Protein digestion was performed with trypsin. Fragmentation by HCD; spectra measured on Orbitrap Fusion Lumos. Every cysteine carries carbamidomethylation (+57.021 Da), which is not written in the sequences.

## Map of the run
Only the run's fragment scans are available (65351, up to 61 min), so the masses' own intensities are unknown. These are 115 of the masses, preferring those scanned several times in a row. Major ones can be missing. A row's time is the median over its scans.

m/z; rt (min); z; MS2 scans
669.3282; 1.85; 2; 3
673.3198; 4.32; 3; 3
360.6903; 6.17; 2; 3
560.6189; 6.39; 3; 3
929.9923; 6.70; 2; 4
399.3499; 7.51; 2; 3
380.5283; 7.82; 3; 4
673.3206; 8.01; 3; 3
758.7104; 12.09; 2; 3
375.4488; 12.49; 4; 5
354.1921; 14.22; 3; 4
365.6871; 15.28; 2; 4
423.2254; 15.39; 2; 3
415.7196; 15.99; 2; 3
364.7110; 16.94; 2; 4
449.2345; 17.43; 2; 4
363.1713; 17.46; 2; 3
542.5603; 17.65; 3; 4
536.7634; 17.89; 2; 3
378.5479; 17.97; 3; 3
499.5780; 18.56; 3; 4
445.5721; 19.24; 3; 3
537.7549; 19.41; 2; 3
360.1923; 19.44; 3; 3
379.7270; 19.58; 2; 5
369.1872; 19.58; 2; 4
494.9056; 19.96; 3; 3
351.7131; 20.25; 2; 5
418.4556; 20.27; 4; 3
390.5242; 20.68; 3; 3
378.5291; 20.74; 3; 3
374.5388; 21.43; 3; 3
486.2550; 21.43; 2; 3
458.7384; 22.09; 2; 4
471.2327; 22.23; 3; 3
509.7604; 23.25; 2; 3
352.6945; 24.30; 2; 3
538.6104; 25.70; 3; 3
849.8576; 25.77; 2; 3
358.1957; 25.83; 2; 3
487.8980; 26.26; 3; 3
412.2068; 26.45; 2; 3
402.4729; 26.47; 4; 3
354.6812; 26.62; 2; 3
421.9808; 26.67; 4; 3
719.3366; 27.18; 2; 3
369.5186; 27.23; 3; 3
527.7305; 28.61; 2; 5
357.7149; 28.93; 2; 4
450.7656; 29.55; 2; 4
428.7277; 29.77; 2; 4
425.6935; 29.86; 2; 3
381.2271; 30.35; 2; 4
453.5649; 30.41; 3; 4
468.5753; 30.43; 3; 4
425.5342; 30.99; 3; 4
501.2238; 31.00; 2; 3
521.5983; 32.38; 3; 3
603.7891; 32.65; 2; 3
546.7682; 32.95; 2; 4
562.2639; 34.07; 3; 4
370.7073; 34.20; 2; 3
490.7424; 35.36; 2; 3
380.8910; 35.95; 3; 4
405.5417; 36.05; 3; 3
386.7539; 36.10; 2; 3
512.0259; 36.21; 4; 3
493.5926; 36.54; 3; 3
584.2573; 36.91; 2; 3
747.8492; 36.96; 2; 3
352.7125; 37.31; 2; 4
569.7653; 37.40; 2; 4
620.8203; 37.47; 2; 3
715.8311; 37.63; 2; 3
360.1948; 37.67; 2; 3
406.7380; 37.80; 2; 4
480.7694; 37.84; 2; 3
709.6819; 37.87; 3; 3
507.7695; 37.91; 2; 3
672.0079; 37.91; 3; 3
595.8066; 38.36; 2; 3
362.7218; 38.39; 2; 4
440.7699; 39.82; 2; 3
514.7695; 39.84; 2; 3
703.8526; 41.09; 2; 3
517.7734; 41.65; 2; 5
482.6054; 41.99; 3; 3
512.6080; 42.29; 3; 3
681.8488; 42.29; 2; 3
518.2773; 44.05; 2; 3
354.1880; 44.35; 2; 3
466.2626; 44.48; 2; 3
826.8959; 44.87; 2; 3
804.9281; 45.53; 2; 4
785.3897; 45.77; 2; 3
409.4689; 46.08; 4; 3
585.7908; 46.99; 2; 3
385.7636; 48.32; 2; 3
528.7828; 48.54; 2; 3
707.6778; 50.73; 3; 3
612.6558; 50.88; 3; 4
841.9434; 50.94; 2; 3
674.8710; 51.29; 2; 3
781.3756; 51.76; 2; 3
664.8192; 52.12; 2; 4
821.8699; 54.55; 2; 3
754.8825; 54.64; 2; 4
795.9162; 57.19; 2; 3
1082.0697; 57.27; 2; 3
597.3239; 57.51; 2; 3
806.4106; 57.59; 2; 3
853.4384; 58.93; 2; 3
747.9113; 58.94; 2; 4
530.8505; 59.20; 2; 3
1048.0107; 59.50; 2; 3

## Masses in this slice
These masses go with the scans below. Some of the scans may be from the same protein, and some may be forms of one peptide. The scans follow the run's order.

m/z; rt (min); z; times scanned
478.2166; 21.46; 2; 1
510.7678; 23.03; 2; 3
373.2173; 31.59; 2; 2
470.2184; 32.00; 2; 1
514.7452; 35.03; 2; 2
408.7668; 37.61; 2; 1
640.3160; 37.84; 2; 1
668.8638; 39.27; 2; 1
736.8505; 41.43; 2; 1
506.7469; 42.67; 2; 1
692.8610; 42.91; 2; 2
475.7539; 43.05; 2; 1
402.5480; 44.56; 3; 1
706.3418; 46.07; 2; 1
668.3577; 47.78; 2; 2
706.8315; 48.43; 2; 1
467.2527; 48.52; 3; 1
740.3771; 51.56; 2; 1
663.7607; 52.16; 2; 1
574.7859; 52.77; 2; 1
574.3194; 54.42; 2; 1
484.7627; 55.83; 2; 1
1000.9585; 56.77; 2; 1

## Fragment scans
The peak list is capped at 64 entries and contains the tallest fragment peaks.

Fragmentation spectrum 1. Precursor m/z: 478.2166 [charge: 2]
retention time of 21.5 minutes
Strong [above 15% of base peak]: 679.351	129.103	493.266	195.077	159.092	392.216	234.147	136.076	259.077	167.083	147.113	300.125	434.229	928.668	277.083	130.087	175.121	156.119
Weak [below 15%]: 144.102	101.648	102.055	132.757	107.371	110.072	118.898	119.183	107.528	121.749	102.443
Fragment matches: 679.351 [y6], 129.103 [y1-H2O], 493.266 [y5], 159.092 [imm W], 392.216 [y4], 234.147 [y2], 259.077 [b2-H2O], 147.113 [y1], 277.083 [b2], 130.087 [y1-NH3], 102.055 [a1]
Ranking:
1. EM[+15.9949]WTSASK, 99%

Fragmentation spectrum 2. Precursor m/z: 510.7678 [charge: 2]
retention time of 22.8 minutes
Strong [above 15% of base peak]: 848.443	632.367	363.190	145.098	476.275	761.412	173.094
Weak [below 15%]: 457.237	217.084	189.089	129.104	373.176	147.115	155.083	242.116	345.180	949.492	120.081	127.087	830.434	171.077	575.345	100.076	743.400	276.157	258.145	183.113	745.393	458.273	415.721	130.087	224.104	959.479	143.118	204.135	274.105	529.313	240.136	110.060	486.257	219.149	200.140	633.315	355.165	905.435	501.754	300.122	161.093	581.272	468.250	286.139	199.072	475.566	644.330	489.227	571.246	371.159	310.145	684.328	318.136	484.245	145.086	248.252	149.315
Fragment matches: 848.443 [y8], 632.367 [y6], 363.190 [y3], 145.098 [a2], 476.275 [y4], 761.412 [y7], 173.094 [b2], 217.084 [SE internal], 189.089 [TS internal], 129.104 [y1-H2O], 373.176 [SEGV internal], 147.115 [y1], 155.083 [b2-H2O], 242.116 [b3-H2O], 345.180 [y3-H2O], 949.492 [y9], 830.434 [y8-H2O], 171.077 [TS-H2O internal], 575.345 [y5], 743.400 [y7-H2O], 276.157 [y2], 258.145 [y2-H2O], 415.721 [y8-H2O++], 130.087 [y1-NH3], 274.105 [SEG internal], 161.093 [TS-CO internal], 199.072 [SE-H2O internal], 371.159 [b4-H2O]
Ranking:
1. ATSEGVISEK, 99%

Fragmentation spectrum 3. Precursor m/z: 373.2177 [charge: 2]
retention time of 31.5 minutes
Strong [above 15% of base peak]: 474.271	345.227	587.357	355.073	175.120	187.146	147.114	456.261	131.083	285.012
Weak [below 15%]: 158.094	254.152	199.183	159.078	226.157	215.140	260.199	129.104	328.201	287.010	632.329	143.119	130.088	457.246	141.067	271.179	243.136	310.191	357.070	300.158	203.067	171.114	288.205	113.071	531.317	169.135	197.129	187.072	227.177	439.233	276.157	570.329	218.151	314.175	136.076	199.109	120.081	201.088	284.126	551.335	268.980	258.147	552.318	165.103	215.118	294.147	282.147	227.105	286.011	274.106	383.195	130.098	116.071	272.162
Fragment matches: 474.271 [y4], 345.227 [y3], 587.357 [y5], 175.120 [y1], 187.146 [TI-CO internal], 456.261 [y4-H2O], 131.083 [a2], 158.094 [y1-NH3], 254.152 [b3-H2O], 159.078 [b2], 215.140 [TI internal], 328.201 [y3-NH3], 143.119 [GL-CO internal], 457.246 [y4-NH3], 141.067 [b2-H2O], 271.179 [y2-NH3], 243.136 [IE internal], 300.158 [IEG internal], 171.114 [GL internal], 288.205 [y2], 197.129 [TI-H2O internal], 187.072 [EG internal], 570.329 [y5-NH3], 282.147 [IEG-H2O internal], 383.195 [b4-H2O], 272.162 [b3]
Ranking:
1. GTIEGLR, 85%

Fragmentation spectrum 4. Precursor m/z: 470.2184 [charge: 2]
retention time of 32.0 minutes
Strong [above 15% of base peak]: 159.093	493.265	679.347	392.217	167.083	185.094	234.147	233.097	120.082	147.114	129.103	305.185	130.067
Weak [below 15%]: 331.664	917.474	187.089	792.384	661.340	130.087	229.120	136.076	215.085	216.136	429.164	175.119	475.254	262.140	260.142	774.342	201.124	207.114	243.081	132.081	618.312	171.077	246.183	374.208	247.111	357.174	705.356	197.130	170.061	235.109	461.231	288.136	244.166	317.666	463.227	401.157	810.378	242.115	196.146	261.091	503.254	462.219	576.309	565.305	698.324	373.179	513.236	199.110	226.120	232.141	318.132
Against scan 1, the neutral mass is about 16.00 Da lighter. Shared peaks include scan 1's y1, y2, y4, y5 and y6. Moved by the same mass: that scan's b2 to 261.091.
Fragment matches: 159.093 [imm W], 493.265 [y5], 679.347 [y6], 392.217 [y4], 234.147 [y2], 233.097 [a2], 147.114 [y1], 129.103 [y1-H2O], 305.185 [y3], 331.664 [y6-NH3++], 792.384 [y7-H2O], 661.340 [y6-H2O], 130.087 [y1-NH3], 216.136 [y2-H2O], 429.164 [b3-H2O], 475.254 [y5-H2O], 260.142 [WT-CO internal], 243.081 [b2-H2O], 374.208 [y4-H2O], 288.136 [WT internal], 261.091 [b2], 318.132 [MW internal]
Ranking:
1. EMWTSASK, 99%

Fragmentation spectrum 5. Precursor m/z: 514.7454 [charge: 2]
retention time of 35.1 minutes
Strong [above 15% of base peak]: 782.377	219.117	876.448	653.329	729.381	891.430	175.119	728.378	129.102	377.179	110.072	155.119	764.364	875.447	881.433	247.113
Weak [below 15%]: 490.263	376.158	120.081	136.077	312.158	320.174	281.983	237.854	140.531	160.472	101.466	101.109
Fragment matches: 782.377 [y6], 219.117 [a2], 653.329 [y5], 175.119 [y1], 377.179 [y3], 764.364 [y6-H2O], 881.433 [y7], 247.113 [b2], 490.263 [y4], 376.158 [b3], 136.077 [imm Y], 312.158 [b3-CH4SO]
Ranking:
1. M[+15.9949]VEYISDR, 99%

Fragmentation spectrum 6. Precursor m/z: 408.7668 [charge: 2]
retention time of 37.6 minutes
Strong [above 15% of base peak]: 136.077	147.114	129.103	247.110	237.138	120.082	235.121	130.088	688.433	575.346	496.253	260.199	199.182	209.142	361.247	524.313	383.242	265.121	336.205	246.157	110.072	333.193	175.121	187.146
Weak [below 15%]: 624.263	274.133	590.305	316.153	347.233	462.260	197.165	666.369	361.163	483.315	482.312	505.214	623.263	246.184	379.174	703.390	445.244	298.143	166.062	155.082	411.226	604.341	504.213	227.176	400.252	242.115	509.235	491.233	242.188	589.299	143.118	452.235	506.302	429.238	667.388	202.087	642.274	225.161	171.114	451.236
Fragment matches: 147.114 [y1], 129.103 [y1-H2O], 130.088 [y1-NH3], 688.433 [y6], 575.346 [y5], 260.199 [y2], 336.205 [y6-NH3++], 316.153 [LDS internal], 347.233 [y3], 462.260 [y4], 298.143 [LDS-H2O internal], 400.252 [prec-NH3++], 242.188 [b2], 429.238 [LLDS internal], 225.161 [b2-NH3]
Ranking:
1. KLLDSLK, 99%

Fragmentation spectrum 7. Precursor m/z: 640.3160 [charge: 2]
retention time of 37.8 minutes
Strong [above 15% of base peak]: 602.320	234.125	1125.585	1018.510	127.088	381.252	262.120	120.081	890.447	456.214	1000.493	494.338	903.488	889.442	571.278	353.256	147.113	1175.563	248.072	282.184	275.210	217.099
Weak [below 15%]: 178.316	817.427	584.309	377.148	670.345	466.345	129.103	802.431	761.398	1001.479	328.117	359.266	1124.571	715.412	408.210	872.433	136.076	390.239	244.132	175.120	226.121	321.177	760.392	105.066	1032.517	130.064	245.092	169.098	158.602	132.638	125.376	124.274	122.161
Fragment matches: 602.320 [y5], 234.125 [a2], 1018.510 [y9], 262.120 [b2], 120.081 [imm F], 456.214 [PDDK internal], 1000.493 [y9-H2O], 903.488 [y8], 147.113 [y1], 275.210 [y2], 584.309 [y5-H2O], 377.148 [b3], 129.103 [y1-H2O], 802.431 [y7], 1001.479 [y9-NH3], 328.117 [PDD internal], 715.412 [y6], 390.239 [y3], 244.132 [DK internal], 245.092 [b2-NH3]
Ranking:
1. NFDTSIPDDKK, 99%

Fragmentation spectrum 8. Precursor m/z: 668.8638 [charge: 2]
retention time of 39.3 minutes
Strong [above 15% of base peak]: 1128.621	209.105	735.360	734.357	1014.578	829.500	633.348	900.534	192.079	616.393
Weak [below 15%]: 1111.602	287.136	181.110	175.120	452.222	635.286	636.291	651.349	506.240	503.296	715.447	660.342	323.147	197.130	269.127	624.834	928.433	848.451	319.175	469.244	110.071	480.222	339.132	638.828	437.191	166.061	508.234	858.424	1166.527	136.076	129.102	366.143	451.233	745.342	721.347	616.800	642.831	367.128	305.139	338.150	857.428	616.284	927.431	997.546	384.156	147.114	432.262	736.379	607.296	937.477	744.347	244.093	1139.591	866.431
Fragment matches: 1128.621 [y11], 209.105 [b2], 1014.578 [y10], 829.500 [y8], 633.348 [y12++], 900.534 [y9], 616.393 [y6], 1111.602 [y11-NH3], 181.110 [a2], 175.120 [y1], 503.296 [y5], 715.447 [y7], 660.342 [prec-NH3++], 323.147 [b3], 624.834 [y12-NH3++], 319.175 [y3], 110.071 [imm H], 437.191 [b4], 508.234 [b5], 721.347 [b7], 305.139 [b3-H2O], 997.546 [y10-NH3], 432.262 [y4]
Ranking:
1. AHNNANVLALGSR, 99%

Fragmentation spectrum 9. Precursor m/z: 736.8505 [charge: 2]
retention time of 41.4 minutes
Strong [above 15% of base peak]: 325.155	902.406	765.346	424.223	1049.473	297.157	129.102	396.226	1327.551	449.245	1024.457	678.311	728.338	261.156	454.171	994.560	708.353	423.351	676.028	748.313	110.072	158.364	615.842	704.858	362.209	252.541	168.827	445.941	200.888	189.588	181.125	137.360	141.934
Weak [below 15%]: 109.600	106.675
Fragment matches: 325.155 [b3], 902.406 [y8], 765.346 [y7], 424.223 [b4], 1049.473 [y9], 297.157 [a3], 129.102 [y1-H2O], 396.226 [a4], 449.245 [y4], 1024.457 [b9], 678.311 [y6], 728.338 [prec-NH3++], 261.156 [y2], 454.171 [HSND internal], 708.353 [b6], 748.313 [y7-NH3], 110.072 [imm H], 362.209 [y3]
Ranking:
1. [-17.0265]-QNVVFHSNDSTNK, 99%

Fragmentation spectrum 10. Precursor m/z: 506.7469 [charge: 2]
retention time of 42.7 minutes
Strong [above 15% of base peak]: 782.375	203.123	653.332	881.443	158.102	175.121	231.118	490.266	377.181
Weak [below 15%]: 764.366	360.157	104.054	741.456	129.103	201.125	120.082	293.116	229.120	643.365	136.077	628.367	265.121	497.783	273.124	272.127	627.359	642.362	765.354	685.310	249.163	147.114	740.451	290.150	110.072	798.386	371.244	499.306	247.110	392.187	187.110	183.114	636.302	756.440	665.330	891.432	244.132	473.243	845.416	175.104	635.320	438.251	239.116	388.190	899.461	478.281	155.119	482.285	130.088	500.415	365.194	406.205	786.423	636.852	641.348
Relative to scan 5, this peptide measures about 16.00 Da lighter. Recurring here: scan 5's y1, y3, y4, y5, y6 and y7. Shifted by that mass: that scan's b2 to 231.118.
Fragment matches: 782.375 [y6], 203.123 [a2], 653.332 [y5], 881.443 [y7], 175.121 [y1], 231.118 [b2], 490.266 [y4], 377.181 [y3], 764.366 [y6-H2O], 104.054 [imm M], 201.125 [IS internal], 293.116 [EY internal], 229.120 [VE internal], 136.077 [imm Y], 265.121 [EY-CO internal], 273.124 [y2-NH3], 765.354 [y6-NH3], 290.150 [y2], 392.187 [VEY internal], 183.114 [IS-H2O internal], 473.243 [y4-NH3], 635.320 [y5-H2O]
Ranking:
1. MVEYISDR, 99%

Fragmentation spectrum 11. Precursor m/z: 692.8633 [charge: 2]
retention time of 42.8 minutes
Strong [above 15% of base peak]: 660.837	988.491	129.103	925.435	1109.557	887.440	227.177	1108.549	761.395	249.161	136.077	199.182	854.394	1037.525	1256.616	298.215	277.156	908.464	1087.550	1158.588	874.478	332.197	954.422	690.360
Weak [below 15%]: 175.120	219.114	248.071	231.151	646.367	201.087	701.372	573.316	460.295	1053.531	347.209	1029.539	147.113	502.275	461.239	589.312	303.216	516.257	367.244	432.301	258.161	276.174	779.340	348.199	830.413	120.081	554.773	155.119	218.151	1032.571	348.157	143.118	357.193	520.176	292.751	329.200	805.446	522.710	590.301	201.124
Fragment matches: 129.103 [y1-H2O], 925.435 [y8], 1109.557 [y10], 136.077 [imm Y], 854.394 [y7], 1256.616 [y11], 332.197 [y3], 460.295 [b4], 1053.531 [b9], 347.209 [b3], 147.113 [y1], 461.239 [y4], 432.301 [a4], 258.161 [b2-H2O], 276.174 [b2], 120.081 [imm F], 218.151 [y2], 329.200 [b3-H2O], 201.124 [y2-NH3]
Ranking:
1. KFAIAYTEENAK, 99%

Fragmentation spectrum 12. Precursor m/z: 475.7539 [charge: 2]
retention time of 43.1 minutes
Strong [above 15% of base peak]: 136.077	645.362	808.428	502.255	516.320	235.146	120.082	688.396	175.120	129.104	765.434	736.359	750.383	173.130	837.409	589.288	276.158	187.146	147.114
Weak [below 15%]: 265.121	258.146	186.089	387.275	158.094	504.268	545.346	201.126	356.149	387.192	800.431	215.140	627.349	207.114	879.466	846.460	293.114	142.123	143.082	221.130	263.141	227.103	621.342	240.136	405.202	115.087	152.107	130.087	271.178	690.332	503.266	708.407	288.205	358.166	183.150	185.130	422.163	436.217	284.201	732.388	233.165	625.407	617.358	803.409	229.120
Fragment matches: 502.255 [y4], 120.082 [imm F], 129.104 [y1-H2O], 736.359 [y6], 837.409 [y7], 589.288 [y5], 276.158 [y2], 187.146 [a2], 147.114 [y1], 258.146 [y2-H2O], 356.149 [PEE internal], 387.192 [y3-H2O], 215.140 [b2], 405.202 [y3], 130.087 [y1-NH3]
Ranking:
1. LTFSPEEK, 90%

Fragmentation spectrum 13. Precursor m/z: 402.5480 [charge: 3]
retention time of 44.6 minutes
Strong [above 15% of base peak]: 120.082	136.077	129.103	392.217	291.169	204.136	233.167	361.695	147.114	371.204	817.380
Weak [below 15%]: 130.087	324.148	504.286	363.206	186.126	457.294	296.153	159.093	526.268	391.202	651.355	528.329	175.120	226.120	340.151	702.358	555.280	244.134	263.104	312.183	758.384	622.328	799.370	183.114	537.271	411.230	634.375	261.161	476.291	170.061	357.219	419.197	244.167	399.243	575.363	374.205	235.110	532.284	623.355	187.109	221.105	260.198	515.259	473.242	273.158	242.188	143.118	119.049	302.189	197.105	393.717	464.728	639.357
Fragment matches: 120.082 [imm F], 136.077 [imm Y], 129.103 [y1-H2O], 392.217 [y4], 291.169 [y3], 204.136 [y2], 233.167 [a2], 147.114 [y1], 817.380 [y7], 130.087 [y1-NH3], 504.286 [b4], 186.126 [b3-H2O++], 391.202 [KDF internal], 651.355 [b5], 702.358 [y6], 555.280 [y5], 244.134 [b4-NH3++], 263.104 [DF internal], 799.370 [y7-H2O], 537.271 [y5-H2O], 261.161 [b2], 476.291 [a4], 357.219 [IKD internal], 374.205 [y4-H2O], 235.110 [DF-CO internal], 187.109 [y2-NH3], 473.242 [y8++], 273.158 [y3-H2O], 242.188 [IK internal], 464.728 [y8-NH3++]
Ranking:
1. FIKDFYTSGK, 99%

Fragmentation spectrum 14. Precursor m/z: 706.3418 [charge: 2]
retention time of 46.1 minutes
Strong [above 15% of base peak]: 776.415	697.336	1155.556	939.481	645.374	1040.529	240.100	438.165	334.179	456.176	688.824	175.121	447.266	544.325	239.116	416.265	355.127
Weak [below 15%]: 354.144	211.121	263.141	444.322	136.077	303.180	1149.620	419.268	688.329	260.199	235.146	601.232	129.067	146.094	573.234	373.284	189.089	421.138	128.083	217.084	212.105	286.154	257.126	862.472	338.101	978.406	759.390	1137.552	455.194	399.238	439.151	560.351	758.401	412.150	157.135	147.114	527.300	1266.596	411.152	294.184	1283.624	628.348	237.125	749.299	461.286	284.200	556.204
Fragment matches: 776.415 [y6], 697.336 [prec-H2O++], 1155.556 [y9], 939.481 [y7], 645.374 [y5], 1040.529 [y8], 240.100 [b2-NH3], 456.176 [b4-NH3], 175.121 [y1], 544.325 [y4], 239.116 [b2-H2O], 416.265 [y3], 355.127 [b3-NH3], 354.144 [b3-H2O], 136.077 [imm Y], 303.180 [y2], 189.089 [DT-CO internal], 217.084 [DT internal], 286.154 [y2-NH3], 257.126 [b2], 978.406 [b8-H2O], 759.390 [y6-NH3], 1137.552 [y9-H2O], 455.194 [b4-H2O], 399.238 [y3-NH3], 758.401 [y6-H2O], 527.300 [y4-NH3], 1266.596 [y10-NH3], 1283.624 [y10], 628.348 [y5-NH3], 749.299 [b6-H2O]
Ranking:
1. QQDTYMTQLQR, 99%

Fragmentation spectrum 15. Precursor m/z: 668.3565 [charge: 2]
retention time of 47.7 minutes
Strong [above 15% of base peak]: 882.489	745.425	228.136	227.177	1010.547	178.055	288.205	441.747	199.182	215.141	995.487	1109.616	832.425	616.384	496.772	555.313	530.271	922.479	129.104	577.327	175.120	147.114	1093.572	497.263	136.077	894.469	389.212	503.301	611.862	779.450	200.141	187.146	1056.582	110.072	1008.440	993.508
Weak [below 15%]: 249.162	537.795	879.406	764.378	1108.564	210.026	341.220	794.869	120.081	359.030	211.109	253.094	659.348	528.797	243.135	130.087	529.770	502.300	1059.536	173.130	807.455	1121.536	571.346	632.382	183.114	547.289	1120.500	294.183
Fragment matches: 228.136 [b2], 995.487 [y8], 832.425 [y7], 129.104 [y1-H2O], 147.114 [y1], 136.077 [imm Y], 389.212 [y3], 200.141 [a2], 1108.564 [y9], 341.220 [b3], 211.109 [b2-NH3], 659.348 [prec-H2O++], 130.087 [y1-NH3], 502.300 [y4]
Ranking:
1. INIYSNEINQK, 99%
Probably mixed in: LLVQHEINTLR (2+), giving 175.120 [y1], 227.177 [b2], 288.205 [y2], 503.301 [y4], 616.384 [y5], 745.425 [y6], 882.489 [y7], 1010.547 [y8], 1109.616 [y9]

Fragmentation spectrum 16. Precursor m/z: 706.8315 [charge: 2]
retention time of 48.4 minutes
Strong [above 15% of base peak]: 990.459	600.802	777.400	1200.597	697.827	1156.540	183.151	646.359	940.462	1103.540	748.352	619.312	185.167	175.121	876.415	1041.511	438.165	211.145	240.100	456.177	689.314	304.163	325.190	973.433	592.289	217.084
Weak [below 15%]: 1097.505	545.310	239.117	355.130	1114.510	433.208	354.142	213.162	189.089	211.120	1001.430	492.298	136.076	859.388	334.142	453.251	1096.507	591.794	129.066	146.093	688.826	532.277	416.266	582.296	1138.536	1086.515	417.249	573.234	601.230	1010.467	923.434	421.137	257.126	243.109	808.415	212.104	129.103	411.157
Against scan 14, this peptide measures about 0.98 Da heavier. Shared peaks include scan 14's b2 and y1. Moved by the same mass: that scan's y2 to 304.163, y3 to 417.249, y4 to 545.310, y5 to 646.359, y6 to 777.400.
Fragment matches: 777.400 [y6], 697.827 [prec-H2O++], 1156.540 [y9], 646.359 [y5], 940.462 [y7], 175.121 [y1], 1041.511 [y8], 240.100 [b2-NH3], 456.177 [b4-NH3], 304.163 [y2], 545.310 [y4], 239.117 [b2-H2O], 355.130 [b3-NH3], 354.142 [b3-H2O], 136.076 [imm Y], 1138.536 [y9-H2O], 417.249 [y3], 923.434 [y7-NH3], 257.126 [b2]
Ranking:
1. QQDTYMTQLQ[+0.9840]R, 95%

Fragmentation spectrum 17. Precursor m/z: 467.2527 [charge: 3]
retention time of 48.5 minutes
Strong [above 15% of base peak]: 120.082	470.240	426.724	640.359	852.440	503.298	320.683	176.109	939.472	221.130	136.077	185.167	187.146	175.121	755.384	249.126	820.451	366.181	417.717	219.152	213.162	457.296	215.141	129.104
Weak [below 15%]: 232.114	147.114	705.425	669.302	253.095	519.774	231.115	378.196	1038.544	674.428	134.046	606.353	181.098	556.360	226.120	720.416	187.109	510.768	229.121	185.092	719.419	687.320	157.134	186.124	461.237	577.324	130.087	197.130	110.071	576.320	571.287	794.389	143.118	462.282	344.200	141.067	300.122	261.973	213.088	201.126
Fragment matches: 120.082 [imm F], 470.240 [y9++], 426.724 [y8++], 640.359 [y6], 852.440 [y8], 503.298 [y5], 320.683 [y6++], 939.472 [y9], 221.130 [a2], 185.167 [IV-CO internal], 187.146 [TI-CO internal], 175.121 [y1], 755.384 [y7], 249.126 [b2], 417.717 [y8-H2O++], 213.162 [IV internal], 215.141 [TI internal], 253.095 [DH internal], 519.774 [y10++], 231.115 [b2-H2O], 378.196 [y7++], 1038.544 [y10], 187.109 [VS internal], 510.768 [y10-H2O++], 185.092 [SP internal], 186.124 [y3-H2O++], 461.237 [y9-H2O++], 197.130 [TI-H2O internal], 110.071 [imm H], 576.320 [y11++], 344.200 [b3-H2O], 300.122 [SPD internal], 213.088 [PD internal]
Ranking:
1. FTIVSPDHGGTIR, 99%

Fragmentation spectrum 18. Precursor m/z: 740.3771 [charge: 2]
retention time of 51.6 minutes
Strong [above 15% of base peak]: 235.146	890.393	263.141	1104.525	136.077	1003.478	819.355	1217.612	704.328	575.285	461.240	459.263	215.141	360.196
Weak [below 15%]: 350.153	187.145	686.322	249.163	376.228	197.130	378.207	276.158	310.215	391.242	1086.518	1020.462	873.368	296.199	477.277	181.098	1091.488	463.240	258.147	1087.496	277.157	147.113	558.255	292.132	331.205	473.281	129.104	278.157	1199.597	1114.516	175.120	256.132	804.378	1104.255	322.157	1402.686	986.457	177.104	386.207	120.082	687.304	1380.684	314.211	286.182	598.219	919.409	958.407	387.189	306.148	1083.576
Fragment matches: 235.146 [a2], 890.393 [y8], 263.141 [b2], 1104.525 [y10], 136.077 [imm Y], 1003.478 [y9], 819.355 [y7], 1217.612 [y11], 704.328 [y6], 575.285 [y5], 461.240 [y4], 459.263 [b4-H2O], 215.141 [LT internal], 360.196 [YLT-H2O internal], 187.145 [LT-CO internal], 686.322 [y6-H2O], 249.163 [YL-CO internal], 376.228 [b3], 197.130 [LT-H2O internal], 378.207 [YLT internal], 276.158 [y2], 1086.518 [y10-H2O], 873.368 [y8-NH3], 477.277 [b4], 258.147 [y2-H2O], 1087.496 [y10-NH3], 277.157 [YL internal], 147.113 [y1], 558.255 [y5-NH3], 129.104 [y1-H2O], 1199.597 [y11-H2O], 986.457 [y9-NH3], 386.207 [y3-H2O], 687.304 [y6-NH3], 1380.684 [y12], 387.189 [y3-NH3]
Ranking:
1. VYLTLADENGQEK, 99%

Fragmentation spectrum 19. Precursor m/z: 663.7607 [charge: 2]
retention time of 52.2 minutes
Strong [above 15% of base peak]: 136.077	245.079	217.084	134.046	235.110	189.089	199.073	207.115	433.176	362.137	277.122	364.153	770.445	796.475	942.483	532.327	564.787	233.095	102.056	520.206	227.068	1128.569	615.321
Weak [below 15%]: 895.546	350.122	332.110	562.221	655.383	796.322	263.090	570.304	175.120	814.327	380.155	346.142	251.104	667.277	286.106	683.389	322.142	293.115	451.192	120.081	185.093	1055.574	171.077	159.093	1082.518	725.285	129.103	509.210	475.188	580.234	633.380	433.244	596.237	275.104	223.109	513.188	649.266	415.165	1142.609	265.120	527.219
Fragment matches: 136.077 [imm Y], 245.079 [y2-H2O], 134.046 [y1], 235.110 [b2], 207.115 [a2], 433.176 [b4-H2O], 364.153 [ESF internal], 102.056 [imm E], 520.206 [b5-H2O], 350.122 [y3], 332.110 [y3-H2O], 796.322 [b7-H2O], 263.090 [y2], 814.327 [b7], 346.142 [ESF-H2O internal], 667.277 [b6-H2O], 322.142 [b3], 120.081 [imm F], 513.188 [y4], 527.219 [SFEY internal]
Ranking:
1. YASESFEYSED, 99%

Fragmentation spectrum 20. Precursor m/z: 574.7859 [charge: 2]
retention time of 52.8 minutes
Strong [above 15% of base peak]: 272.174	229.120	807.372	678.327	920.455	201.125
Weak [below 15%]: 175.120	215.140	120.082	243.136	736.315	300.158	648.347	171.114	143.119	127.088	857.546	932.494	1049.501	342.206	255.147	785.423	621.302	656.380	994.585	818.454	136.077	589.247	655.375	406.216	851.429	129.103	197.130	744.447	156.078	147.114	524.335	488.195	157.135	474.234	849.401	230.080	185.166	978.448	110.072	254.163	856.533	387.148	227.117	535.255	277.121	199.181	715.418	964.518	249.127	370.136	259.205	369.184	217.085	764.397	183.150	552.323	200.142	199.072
Fragment matches: 272.174 [y2], 229.120 [b2], 807.372 [y7], 678.327 [y6], 920.455 [y8], 201.125 [a2], 175.120 [y1], 215.140 [EI-CO internal], 120.082 [imm F], 243.136 [EI internal], 300.158 [IEG internal], 1049.501 [y9], 342.206 [b3], 255.147 [y2-NH3], 621.302 [y5], 474.234 [y4], 254.163 [y2-H2O]
Ranking:
1. VEIEGFSDPR, 99%

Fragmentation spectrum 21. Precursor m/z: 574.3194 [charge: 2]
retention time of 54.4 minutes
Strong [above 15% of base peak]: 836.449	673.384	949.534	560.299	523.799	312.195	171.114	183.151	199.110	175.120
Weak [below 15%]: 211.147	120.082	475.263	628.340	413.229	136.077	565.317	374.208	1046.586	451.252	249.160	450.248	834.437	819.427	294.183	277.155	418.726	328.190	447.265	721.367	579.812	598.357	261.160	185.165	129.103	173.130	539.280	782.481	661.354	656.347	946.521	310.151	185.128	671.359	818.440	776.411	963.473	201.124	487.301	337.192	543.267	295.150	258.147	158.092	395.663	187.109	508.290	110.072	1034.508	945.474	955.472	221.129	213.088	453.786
Fragment matches: 673.384 [y5], 949.534 [y7], 560.299 [y4], 523.799 [y8++], 312.195 [b3], 171.114 [a2], 183.151 [PL-CO internal], 199.110 [b2], 175.120 [y1], 211.147 [PL internal], 120.082 [imm F], 475.263 [b4], 413.229 [y3], 136.077 [imm Y], 565.317 [prec-H2O++], 374.208 [PLY internal], 1046.586 [y8], 249.160 [LY-CO internal], 819.427 [y6-NH3], 294.183 [b3-H2O], 277.155 [LY internal], 418.726 [y6++], 328.190 [y5-H2O++], 447.265 [a4], 261.160 [LF internal], 337.192 [y5++], 543.267 [y4-NH3], 295.150 [y2-NH3], 158.092 [y1-NH3], 110.072 [imm H]
Ranking:
1. TPLYLFTHR, 99%

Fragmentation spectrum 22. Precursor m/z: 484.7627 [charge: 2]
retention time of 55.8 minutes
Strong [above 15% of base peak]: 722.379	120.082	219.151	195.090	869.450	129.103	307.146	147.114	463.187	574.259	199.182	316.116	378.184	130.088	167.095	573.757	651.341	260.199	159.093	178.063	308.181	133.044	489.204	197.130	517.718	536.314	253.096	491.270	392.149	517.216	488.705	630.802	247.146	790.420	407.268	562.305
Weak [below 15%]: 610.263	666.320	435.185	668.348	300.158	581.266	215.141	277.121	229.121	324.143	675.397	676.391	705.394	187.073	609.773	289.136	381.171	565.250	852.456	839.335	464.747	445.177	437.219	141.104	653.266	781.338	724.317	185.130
Fragment matches: 722.379 [y6], 120.082 [imm F], 219.151 [a2], 869.450 [y7], 129.103 [y1-H2O], 147.114 [y1], 463.187 [FADE internal], 316.116 [ADE internal], 130.088 [y1-NH3], 651.341 [y5], 260.199 [y2], 536.314 [y4], 392.149 [DEF internal], 247.146 [b2], 407.268 [y3]
Ranking:
1. VFADEFIK, 99%

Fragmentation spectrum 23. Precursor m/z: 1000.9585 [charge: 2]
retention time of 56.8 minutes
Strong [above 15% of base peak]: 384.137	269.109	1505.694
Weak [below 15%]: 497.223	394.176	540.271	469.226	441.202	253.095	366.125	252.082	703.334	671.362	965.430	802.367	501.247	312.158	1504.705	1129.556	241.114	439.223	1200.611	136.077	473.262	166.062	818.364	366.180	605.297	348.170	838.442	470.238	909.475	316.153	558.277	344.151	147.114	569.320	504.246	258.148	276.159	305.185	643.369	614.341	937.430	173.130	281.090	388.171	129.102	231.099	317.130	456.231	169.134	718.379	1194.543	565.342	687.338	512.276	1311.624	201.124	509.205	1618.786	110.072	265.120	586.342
Fragment matches: 384.137 [b3], 269.109 [b2], 497.223 [b4], 540.271 [y4], 469.226 [a4], 441.202 [PVDE internal], 253.095 [HD internal], 366.125 [b3-H2O], 703.334 [y5], 965.430 [y7], 312.158 [PVD internal], 1504.705 [y12], 241.114 [a2], 439.223 [y3], 136.077 [imm Y], 818.364 [y6], 366.180 [HDI internal], 147.114 [y1], 258.148 [y2-H2O], 276.159 [y2], 129.102 [y1-H2O], 687.338 [PVDEVF internal], 110.072 [imm H], 265.120 [YT internal]
Ranking:
1. MHDIPVDEVFDYTYEK, 99%

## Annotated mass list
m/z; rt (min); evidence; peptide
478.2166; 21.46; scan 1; EM[+15.9949]WTSASK
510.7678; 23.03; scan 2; ATSEGVISEK
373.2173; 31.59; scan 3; GTIEGLR
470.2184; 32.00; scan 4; EMWTSASK
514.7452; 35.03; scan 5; M[+15.9949]VEYISDR
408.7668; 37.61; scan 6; KLLDSLK
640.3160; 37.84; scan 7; NFDTSIPDDKK
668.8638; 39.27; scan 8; AHNNANVLALGSR
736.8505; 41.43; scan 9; [-17.0265]-QNVVFHSNDSTNK
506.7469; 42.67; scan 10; MVEYISDR
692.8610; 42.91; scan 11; KFAIAYTEENAK
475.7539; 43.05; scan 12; LTFSPEEK
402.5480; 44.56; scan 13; FIKDFYTSGK
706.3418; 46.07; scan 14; QQDTYMTQLQR
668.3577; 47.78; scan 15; INIYSNEINQK
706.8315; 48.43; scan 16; QQDTYMTQLQ[+0.9840]R
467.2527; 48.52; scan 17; FTIVSPDHGGTIR
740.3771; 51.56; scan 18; VYLTLADENGQEK
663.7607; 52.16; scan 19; YASESFEYSED
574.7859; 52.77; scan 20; VEIEGFSDPR
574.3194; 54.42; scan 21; TPLYLFTHR
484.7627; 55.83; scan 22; VFADEFIK
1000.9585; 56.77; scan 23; MHDIPVDEVFDYTYEK